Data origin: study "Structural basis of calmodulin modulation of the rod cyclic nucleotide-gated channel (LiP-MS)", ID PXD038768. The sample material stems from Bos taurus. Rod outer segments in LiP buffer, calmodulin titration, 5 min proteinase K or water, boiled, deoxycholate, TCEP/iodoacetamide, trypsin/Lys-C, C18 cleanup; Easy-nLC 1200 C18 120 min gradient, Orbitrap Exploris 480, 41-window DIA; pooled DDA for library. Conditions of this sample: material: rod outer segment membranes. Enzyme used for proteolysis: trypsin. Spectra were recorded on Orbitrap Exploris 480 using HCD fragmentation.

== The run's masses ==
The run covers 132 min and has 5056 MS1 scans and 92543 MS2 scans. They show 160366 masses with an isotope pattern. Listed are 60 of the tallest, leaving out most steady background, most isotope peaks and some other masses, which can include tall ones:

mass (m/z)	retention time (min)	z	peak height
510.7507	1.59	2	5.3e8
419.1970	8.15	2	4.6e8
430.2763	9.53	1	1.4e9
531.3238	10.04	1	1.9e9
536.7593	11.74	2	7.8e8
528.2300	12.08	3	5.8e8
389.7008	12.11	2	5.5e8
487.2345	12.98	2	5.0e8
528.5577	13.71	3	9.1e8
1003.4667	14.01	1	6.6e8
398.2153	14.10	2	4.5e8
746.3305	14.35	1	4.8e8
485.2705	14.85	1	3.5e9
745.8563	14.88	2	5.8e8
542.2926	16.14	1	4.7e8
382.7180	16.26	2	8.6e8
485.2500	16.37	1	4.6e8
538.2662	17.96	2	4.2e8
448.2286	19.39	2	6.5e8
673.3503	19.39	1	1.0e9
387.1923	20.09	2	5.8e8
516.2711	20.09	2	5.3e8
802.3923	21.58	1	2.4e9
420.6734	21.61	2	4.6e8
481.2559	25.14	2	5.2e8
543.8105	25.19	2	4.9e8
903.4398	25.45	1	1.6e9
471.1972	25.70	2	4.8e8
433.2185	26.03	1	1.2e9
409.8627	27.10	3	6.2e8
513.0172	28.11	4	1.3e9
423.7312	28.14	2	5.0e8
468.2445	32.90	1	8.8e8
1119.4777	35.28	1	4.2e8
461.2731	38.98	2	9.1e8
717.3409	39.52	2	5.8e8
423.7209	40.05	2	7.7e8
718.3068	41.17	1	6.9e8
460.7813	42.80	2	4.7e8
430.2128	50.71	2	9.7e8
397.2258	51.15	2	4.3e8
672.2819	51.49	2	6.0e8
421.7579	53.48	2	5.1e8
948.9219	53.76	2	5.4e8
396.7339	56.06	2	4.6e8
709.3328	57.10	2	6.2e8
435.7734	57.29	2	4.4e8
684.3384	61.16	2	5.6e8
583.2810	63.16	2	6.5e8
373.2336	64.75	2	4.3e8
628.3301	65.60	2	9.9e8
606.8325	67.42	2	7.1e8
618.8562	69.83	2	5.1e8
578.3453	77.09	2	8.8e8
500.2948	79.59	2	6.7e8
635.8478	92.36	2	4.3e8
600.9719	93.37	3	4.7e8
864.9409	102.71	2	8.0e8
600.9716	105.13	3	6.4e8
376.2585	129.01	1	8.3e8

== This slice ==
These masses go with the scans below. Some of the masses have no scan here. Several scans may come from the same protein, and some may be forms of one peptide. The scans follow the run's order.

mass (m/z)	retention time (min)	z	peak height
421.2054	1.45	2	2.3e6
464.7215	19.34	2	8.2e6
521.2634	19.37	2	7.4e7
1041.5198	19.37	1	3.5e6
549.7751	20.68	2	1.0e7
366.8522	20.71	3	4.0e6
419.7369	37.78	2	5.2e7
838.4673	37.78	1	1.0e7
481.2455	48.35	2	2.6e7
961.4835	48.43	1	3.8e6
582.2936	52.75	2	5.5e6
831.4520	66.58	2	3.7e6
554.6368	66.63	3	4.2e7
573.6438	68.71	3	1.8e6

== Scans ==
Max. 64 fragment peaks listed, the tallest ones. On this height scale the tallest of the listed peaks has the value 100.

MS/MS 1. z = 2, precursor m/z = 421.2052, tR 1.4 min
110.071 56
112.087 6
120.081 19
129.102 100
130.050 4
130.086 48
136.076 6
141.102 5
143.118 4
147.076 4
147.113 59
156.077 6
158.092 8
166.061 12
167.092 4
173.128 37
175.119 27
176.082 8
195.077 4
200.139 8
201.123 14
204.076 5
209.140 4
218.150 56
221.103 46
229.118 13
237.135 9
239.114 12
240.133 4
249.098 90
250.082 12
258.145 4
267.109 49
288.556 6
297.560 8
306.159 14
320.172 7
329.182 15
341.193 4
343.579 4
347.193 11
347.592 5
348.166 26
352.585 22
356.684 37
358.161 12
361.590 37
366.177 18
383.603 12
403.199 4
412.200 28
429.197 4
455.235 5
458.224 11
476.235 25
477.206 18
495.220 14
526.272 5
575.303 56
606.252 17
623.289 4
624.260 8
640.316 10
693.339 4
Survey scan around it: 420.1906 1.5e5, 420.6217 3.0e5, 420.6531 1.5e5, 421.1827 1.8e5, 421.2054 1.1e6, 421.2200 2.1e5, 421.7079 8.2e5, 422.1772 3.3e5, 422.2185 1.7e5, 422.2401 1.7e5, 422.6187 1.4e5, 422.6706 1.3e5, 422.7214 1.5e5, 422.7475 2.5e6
Best match: EHVEEAK
Reliability: high, 99%
Annotated peaks: y1-H2O = 129.102, b2-H2O = 249.098, y1 = 147.113, y2 = 218.150, immonium H = 110.071, y5 = 575.303, b2 = 267.109, y1-NH3 = 130.086, y6++ = 356.684, prec-H2O++ = 412.200, b3-H2O = 348.166, y4 = 476.235, b3 = 366.177, b4-H2O = 477.206, b5-H2O = 606.252, y3-H2O = 329.182, b4 = 495.220, y2-NH3 = 201.123, internal VE = 229.118, a2 = 239.114, internal VEE = 358.161, y4-H2O = 458.224, y3 = 347.193, internal HV = 237.135, b5 = 624.260, y2-H2O = 200.139, internal VEEA = 429.197, internal HV-CO = 209.140

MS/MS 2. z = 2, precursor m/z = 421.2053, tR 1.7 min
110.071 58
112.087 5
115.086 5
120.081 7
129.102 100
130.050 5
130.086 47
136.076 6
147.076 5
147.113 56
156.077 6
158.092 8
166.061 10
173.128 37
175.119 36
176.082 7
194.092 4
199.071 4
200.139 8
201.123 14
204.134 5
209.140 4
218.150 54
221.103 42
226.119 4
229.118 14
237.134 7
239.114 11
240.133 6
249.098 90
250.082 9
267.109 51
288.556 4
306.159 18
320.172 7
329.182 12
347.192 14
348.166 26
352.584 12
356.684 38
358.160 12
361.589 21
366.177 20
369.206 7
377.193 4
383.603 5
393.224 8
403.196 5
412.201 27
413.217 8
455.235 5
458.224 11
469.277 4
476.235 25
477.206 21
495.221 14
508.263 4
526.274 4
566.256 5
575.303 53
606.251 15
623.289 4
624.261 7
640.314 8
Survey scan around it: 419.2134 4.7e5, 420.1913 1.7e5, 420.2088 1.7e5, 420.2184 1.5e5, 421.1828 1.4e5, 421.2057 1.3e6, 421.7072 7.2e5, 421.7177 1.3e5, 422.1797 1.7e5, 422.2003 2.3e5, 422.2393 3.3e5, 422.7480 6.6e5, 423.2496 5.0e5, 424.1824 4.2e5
The same precursor as scan 1 and at about the same time. The peaks in common include scan 1's b4, b5, y1, y2, y3, y4, y5 and y6++.
Best match: EHVEEAK
Reliability: high, 99%
Annotated peaks: y1-H2O = 129.102, b2-H2O = 249.098, immonium H = 110.071, y1 = 147.113, y2 = 218.150, y5 = 575.303, b2 = 267.109, y1-NH3 = 130.086, y6++ = 356.684, prec-H2O++ = 412.201, b3-H2O = 348.166, y4 = 476.235, b4-H2O = 477.206, b3 = 366.177, b5-H2O = 606.251, internal VE = 229.118, b4 = 495.221, y3 = 347.192, y2-NH3 = 201.123, y3-H2O = 329.182, internal VEE = 358.160, a2 = 239.114, y4-H2O = 458.224, y2-H2O = 200.139, internal HV = 237.134, b5 = 624.261, internal HV-CO = 209.140

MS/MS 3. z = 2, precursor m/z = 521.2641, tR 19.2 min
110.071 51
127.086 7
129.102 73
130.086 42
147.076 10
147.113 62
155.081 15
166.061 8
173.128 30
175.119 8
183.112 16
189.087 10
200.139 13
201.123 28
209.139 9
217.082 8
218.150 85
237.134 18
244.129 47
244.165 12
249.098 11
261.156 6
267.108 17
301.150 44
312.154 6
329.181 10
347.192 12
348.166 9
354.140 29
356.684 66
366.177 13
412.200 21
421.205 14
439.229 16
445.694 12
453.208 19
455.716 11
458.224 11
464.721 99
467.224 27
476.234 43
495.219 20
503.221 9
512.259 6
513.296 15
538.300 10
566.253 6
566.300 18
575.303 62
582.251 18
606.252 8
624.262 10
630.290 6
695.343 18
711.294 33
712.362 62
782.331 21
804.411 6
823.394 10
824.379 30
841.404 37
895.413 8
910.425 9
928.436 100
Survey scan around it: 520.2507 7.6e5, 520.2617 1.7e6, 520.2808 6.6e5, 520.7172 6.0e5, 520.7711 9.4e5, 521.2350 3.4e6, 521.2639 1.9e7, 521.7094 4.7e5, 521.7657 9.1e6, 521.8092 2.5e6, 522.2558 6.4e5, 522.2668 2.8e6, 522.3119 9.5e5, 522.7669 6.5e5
Against scan 2, the neutral mass is about 200.12 Da heavier. Recurring here: scan 2's y1, y2, y3, y4, y5 and y6++. Shifted by that mass: scan 2's b2 to 467.224 (b4 here), b5 to 824.379 (b7 here).
Best match: ISEHVEEAK
Reliability: high, 99%
Annotated peaks: y8 = 928.436, y8++ = 464.721, y2 = 218.150, y1-H2O = 129.102, y6++ = 356.684, y5 = 575.303, y6 = 712.362, y1 = 147.113, immonium H = 110.071, y4 = 476.234, y1-NH3 = 130.086, y7 = 841.404, b7 = 824.379, a2 = 173.128, internal SEH = 354.140, b2 = 201.123, b4 = 467.224, y7-H2O++ = 412.200, internal EHVE = 495.219, internal SEHV = 453.208, internal HV = 237.134, internal EH = 267.108, b2-H2O = 183.112, a4 = 439.229, y7++ = 421.205, y2-H2O = 200.139, internal EHV = 366.177, y3 = 347.192, y4-H2O = 458.224, internal EH-H2O = 249.098, y8-H2O++ = 455.716, y7-H2O = 823.394, internal SE-CO = 189.087, y3-H2O = 329.181, internal EHV-H2O = 348.166, y8-H2O = 910.425, internal HV-CO = 209.139, internal SE = 217.082, b8 = 895.413, b3-H2O = 312.154, prec-H2O++ = 512.259

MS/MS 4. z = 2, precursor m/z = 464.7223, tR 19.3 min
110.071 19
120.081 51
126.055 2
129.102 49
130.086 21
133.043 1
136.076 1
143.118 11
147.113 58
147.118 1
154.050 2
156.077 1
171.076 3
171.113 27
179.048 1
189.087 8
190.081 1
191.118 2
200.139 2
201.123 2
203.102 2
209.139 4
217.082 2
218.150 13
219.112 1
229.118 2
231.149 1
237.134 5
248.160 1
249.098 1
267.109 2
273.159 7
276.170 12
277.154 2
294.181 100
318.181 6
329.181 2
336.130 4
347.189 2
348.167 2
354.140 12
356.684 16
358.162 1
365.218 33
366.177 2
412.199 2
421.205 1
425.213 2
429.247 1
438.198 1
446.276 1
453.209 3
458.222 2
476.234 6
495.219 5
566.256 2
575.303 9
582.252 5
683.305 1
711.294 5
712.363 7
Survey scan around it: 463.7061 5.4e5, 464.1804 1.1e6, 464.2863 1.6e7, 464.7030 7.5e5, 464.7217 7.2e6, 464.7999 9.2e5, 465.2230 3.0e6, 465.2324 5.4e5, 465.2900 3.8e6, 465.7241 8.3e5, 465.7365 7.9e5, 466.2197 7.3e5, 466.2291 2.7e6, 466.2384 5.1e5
Relative to scan 2, the neutral mass is about 87.03 Da heavier. Recurring here: scan 2's y1, y2, y3, y4, y5 and y6++. Moved by the same mass: that scan's b2 to 354.140 (b3 here), b3 to 453.209 (b4 here), b4 to 582.252 (b5 here), b5 to 711.294 (b6 here).
Best match: SEHVEEAK
Reliability: high, 99%
Annotated peaks: y1 = 147.113, y1-H2O = 129.102, y1-NH3 = 130.086, immonium H = 110.071, y6++ = 356.684, y2 = 218.150, b3 = 354.140, y5 = 575.303, a2 = 189.087, y6 = 712.363, y4 = 476.234, internal EHVE = 495.219, b6 = 711.294, b5 = 582.252, b3-H2O = 336.130, b4 = 453.209, internal EHV = 366.177, b2 = 217.082, y3-H2O = 329.181, y7-H2O++ = 412.199, y4-H2O = 458.222, y2-H2O = 200.139, y6-NH3++ = 348.167, y3 = 347.189, y2-NH3 = 201.123, a4 = 425.213, internal VEE = 358.162, y7++ = 421.205

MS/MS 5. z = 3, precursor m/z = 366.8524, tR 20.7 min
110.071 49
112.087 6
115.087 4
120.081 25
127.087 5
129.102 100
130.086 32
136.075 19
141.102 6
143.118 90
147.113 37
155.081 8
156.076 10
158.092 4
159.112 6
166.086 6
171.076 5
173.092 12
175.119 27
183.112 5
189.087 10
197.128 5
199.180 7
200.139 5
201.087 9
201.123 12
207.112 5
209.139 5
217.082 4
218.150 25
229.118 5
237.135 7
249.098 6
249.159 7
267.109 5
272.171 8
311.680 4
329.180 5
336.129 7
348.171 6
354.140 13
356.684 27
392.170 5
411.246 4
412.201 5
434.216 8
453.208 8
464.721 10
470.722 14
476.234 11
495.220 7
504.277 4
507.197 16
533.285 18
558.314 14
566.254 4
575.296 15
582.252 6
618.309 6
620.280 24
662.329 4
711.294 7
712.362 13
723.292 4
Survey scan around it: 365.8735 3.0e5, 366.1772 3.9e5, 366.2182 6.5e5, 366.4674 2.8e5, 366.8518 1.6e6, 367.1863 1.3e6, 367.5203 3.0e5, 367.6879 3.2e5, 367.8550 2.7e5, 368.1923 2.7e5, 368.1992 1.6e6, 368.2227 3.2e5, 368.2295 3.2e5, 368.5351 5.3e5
Compared with scan 3, the neutral mass is about 57.02 Da heavier. Shared peaks include scan 3's y1, y2, y4, y6, y6++ and y8++.
Best match: [+57.0215]-ISEHVEEAK
Reliability: fairly high, 85%
Lower-ranked matches: none of these, very low, 15%
Annotated peaks: y1-H2O = 129.102, a1 = 143.118, immonium H = 110.071, y1 = 147.113, y1-NH3 = 130.086, y6++ = 356.684, y2 = 218.150, internal SEH = 354.140, y6 = 712.362, y2-NH3 = 201.123, y4 = 476.234, y8++ = 464.721, internal SEHV = 453.208, internal SEH-H2O = 336.129, internal EHVE = 495.220, y6-NH3++ = 348.171, y3-H2O = 329.180, y2-H2O = 200.139, y7-H2O++ = 412.201

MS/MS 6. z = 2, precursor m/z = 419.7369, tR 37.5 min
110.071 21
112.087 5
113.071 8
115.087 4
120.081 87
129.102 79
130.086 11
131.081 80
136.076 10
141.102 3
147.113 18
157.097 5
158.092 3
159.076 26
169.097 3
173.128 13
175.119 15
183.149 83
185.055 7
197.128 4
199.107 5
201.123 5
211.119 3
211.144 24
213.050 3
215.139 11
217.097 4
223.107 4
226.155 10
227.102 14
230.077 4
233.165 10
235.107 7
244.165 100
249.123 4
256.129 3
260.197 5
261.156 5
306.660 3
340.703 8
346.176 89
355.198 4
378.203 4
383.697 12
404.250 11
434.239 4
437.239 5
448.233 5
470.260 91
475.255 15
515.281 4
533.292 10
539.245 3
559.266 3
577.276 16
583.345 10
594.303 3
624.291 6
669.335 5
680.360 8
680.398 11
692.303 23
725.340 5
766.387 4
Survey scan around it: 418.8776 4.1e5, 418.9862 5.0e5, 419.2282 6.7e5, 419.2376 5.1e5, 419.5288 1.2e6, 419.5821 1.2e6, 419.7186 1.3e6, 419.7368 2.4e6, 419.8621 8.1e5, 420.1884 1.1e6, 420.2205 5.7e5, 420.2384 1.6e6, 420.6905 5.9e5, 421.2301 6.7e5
Best match: SAPIPEPK
Reliability: high, 98%
Annotated peaks: y2 = 244.165, y4 = 470.260, a2 = 131.081, y1-H2O = 129.102, b2 = 159.076, y1 = 147.113, y6 = 680.398, y1-NH3 = 130.086, y2-H2O = 226.155, y5 = 583.345, y6++ = 340.703, internal PIPE = 437.239, y3-H2O = 355.198, b3 = 256.129

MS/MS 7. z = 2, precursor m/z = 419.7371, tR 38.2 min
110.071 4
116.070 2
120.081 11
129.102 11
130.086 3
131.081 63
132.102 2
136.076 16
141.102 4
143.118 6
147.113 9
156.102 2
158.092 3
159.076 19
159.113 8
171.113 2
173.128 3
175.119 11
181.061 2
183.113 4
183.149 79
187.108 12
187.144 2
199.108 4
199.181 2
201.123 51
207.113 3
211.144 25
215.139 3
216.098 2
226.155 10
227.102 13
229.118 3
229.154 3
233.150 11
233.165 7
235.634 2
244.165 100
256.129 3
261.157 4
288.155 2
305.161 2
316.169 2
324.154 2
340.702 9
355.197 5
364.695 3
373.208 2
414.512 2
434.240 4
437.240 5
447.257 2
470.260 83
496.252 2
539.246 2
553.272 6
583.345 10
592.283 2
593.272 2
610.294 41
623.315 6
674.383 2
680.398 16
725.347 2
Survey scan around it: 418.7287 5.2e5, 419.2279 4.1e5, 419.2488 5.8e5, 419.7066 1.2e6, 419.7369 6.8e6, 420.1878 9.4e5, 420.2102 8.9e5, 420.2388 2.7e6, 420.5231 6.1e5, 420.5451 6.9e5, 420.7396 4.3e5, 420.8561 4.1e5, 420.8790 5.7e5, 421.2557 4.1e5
Same precursor as scan 6. The peaks in common include that scan's b2, b3, y1, y2, y4, y5, y6 and y6++.
Best match: SAPIPEPK
Reliability: high, 99%
Annotated peaks: y2 = 244.165, y4 = 470.260, internal PI-CO = 183.149, a2 = 131.081, internal PI = 211.144, b2 = 159.076, y6 = 680.398, internal PE = 227.102, y1-H2O = 129.102, y2-H2O = 226.155, y5 = 583.345, y1 = 147.113, y6++ = 340.702, internal PIPE = 437.240, y3-H2O = 355.197, internal PE-CO = 199.108, y1-NH3 = 130.086, b3 = 256.129, y3 = 373.208, y4++ = 235.634, internal PEP = 324.154

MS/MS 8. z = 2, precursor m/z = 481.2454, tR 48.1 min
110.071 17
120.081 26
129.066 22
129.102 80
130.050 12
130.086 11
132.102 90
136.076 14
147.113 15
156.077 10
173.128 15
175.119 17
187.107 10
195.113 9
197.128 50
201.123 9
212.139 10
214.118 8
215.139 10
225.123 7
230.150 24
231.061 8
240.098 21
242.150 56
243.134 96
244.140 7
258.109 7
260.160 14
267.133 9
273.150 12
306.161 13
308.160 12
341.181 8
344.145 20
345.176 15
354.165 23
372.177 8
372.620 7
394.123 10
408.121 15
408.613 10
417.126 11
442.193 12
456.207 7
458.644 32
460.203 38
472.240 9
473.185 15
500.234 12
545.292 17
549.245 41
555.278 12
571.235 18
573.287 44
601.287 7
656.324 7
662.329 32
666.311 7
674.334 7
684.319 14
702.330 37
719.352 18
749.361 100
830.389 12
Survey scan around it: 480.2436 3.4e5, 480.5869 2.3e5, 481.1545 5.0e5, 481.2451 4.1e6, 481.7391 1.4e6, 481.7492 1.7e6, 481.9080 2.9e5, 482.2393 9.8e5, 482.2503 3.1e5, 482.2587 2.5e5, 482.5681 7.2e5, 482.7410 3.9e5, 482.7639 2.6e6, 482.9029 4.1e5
Best match: TKDDLEQL
Reliability: high, 99%
Annotated peaks: y2-NH3 = 243.134, y1 = 132.102, y2-H2O = 242.150, b5 = 573.287, b4 = 460.203, b6 = 702.330, b2 = 230.150, internal DDL = 344.145, a5 = 545.292, b3 = 345.176, internal DDLE = 473.185, b6-H2O = 684.319, y2 = 260.160, b5-H2O = 555.278, b7 = 830.389, b4-H2O = 442.193, b2-H2O = 212.139, prec-H2O++ = 472.240, y3-NH3 = 372.177, a6 = 674.334

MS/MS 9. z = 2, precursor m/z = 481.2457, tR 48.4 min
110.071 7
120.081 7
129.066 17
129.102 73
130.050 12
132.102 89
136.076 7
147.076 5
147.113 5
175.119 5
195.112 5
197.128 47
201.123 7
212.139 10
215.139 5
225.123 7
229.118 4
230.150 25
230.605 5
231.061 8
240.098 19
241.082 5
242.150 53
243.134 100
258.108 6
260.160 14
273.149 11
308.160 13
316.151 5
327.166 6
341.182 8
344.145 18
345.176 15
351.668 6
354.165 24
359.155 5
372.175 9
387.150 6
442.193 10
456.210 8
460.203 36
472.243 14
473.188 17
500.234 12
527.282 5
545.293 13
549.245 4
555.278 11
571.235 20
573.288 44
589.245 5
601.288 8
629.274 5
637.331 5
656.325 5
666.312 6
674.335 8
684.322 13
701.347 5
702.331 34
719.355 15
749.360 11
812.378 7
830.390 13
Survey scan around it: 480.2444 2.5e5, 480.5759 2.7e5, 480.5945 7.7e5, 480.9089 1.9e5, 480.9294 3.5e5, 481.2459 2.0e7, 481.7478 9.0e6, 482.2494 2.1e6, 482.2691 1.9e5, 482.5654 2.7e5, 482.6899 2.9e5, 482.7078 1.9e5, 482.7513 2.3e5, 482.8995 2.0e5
Same precursor as scan 8 and at about the same time. Shared peaks include scan 8's b2, b3, b4, b5, b6, b7, y1 and y2.
Best match: TKDDLEQL
Reliability: high, 99%
Annotated peaks: y2-NH3 = 243.134, y1 = 132.102, y2-H2O = 242.150, b5 = 573.288, b4 = 460.203, b6 = 702.331, b2 = 230.150, internal EQ-H2O = 240.098, internal DDL = 344.145, internal DDLE = 473.188, b3 = 345.176, prec-H2O++ = 472.243, y2 = 260.160, a5 = 545.293, b6-H2O = 684.322, b7 = 830.390, b5-H2O = 555.278, b4-H2O = 442.193, b2-H2O = 212.139, y3-NH3 = 372.175, internal DD = 231.061, a6 = 674.335, b7-H2O = 812.378, internal DL-CO = 201.123, b3-H2O = 327.166, internal EQ = 258.108, b6++ = 351.668, b4++ = 230.605, internal KDD = 359.155, internal DL = 229.118

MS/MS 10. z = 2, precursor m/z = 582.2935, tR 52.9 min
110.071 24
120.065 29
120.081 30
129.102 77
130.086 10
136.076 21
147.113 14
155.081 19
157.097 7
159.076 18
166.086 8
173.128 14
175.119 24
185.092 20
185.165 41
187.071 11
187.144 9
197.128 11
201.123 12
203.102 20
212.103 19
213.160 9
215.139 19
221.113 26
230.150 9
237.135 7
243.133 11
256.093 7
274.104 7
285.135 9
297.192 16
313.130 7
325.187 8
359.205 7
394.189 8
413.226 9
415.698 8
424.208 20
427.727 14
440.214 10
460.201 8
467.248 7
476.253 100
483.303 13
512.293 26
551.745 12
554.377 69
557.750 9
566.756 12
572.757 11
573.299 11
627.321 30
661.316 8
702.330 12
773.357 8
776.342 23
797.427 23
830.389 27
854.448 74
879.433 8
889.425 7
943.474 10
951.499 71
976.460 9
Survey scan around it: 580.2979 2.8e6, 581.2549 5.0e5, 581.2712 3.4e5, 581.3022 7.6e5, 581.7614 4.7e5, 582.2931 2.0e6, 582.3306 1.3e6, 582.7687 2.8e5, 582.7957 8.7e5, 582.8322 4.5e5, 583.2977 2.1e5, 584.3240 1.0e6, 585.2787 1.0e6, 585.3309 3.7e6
Relative to scan 9, the neutral mass is about 202.10 Da heavier. Recurring here: scan 9's b2, b4, b6 and b7.
Best match: TKDDLEQLTT
Reliability: fairly high, 90%
Annotated peaks: y1 = 120.065, b7 = 830.389, y2 = 221.113, y2-H2O = 203.102, b6 = 702.330, b8 = 943.474, b2 = 230.150, b7++ = 415.698, b4 = 460.201

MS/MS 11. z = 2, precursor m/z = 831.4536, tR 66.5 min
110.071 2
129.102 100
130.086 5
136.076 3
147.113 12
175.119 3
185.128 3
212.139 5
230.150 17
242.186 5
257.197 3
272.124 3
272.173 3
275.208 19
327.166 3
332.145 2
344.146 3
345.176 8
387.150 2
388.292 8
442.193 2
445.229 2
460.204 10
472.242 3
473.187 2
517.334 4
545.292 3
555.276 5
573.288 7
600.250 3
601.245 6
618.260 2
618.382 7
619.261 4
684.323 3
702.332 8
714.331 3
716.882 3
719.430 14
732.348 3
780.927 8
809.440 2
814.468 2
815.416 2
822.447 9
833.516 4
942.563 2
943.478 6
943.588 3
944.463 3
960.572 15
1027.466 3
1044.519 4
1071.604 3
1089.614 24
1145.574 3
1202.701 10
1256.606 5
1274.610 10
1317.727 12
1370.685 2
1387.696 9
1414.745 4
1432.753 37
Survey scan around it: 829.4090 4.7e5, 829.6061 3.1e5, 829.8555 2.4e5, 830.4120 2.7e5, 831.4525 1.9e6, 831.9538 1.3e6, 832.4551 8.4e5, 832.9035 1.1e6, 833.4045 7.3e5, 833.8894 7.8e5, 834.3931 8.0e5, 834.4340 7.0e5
Compared with scan 10, this peptide measures about 498.32 Da heavier. Shared peaks include scan 10's b2, b4, b6 and b8. Shifted by that mass: that scan's y1 to 618.382 (y5 here), y2 to 719.430 (y6 here).
Best match: TKDDLEQLTTEIKK
Reliability: high, 99%
Annotated peaks: y1-H2O = 129.102, y12 = 1432.753, y9 = 1089.614, y2 = 275.208, b2 = 230.150, y8 = 960.572, y6 = 719.430, y11 = 1317.727, y1 = 147.113, y10 = 1202.701, b4 = 460.204, b11 = 1274.610, prec-H2O++ = 822.447, b12 = 1387.696, b3 = 345.176, y3 = 388.292, y13++ = 780.927, b6 = 702.332, b5 = 573.288, y5 = 618.382, b8 = 943.478, b2-H2O = 212.139, internal IK = 242.186, y1-NH3 = 130.086, b11-H2O = 1256.606, b5-H2O = 555.276, b9 = 1044.519, y4 = 517.334, y12-H2O = 1414.745, a5 = 545.292, y12++ = 716.882, b10 = 1145.574, y9-H2O = 1071.604, y2-H2O = 257.197, b6-H2O = 684.323, internal DDL = 344.146, b3-H2O = 327.166, b8++ = 472.242, b4-H2O = 442.193, internal DDLE = 473.187, internal TTE = 332.145, internal LTTE = 445.229, y8-H2O = 942.563

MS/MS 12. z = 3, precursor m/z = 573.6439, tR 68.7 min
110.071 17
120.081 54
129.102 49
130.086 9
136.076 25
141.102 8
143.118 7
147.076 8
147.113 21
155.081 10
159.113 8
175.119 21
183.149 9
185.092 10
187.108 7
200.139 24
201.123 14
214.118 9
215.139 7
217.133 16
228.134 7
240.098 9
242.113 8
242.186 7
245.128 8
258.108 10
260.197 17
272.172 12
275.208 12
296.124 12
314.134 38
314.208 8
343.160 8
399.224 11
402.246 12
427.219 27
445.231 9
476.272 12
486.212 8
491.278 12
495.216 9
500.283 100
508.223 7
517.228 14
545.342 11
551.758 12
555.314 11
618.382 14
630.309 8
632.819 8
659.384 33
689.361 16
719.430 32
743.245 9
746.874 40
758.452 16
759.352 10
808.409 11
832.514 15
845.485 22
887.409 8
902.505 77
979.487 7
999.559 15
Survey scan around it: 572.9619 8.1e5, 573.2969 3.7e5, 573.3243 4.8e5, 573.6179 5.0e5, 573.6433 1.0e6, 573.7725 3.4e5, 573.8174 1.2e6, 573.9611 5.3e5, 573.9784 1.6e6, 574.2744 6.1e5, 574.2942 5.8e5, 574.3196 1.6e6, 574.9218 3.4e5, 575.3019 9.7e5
Best match: [+57.0215]-TKDDLEQLTTEIKK
Reliability: very low, 20%
Lower-ranked matches: TK[+57.0215]DDLEQLTTEIKK, very low, 5%; none of these, medium, 75%
Annotated peaks for the leading candidate: y1-H2O = 129.102, y6 = 719.430, y1 = 147.113, y7 = 832.514, y5 = 618.382, b4 = 517.228, y2 = 275.208, b6 = 759.352, y1-NH3 = 130.086, b7 = 887.409, b5 = 630.309

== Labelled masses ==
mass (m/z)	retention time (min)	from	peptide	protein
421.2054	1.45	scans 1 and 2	EHVEEAK	STX3
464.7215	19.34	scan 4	SEHVEEAK	STX3
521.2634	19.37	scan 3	ISEHVEEAK	STX3
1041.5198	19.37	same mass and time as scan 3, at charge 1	ISEHVEEAK	STX3
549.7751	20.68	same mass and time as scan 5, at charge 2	[+57.0215]-ISEHVEEAK	STX3
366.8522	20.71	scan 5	[+57.0215]-ISEHVEEAK	STX3
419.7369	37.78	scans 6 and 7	SAPIPEPK	STX3
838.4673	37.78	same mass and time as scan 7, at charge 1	SAPIPEPK	STX3
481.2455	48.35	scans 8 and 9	TKDDLEQL	STX3
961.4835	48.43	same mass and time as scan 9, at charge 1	TKDDLEQL	STX3
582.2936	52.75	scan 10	TKDDLEQLTT	STX3
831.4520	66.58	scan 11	TKDDLEQLTTEIKK	STX3
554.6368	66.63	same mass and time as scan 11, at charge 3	TKDDLEQLTTEIKK	STX3
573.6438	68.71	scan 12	[+57.0215]-TKDDLEQLTTEIKK (only a guess)	STX3, if the peptide is right

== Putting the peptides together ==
- Scans 1, 2, 3, 4, 5, 6, 7, 8, 9, 10 and 11: 7 peptides of Syntaxin-3 (STX3, A0AAA9SF66). These scans cover residues 49-57 and 65-86 of its 299 residues. Scan 12 may belong here too.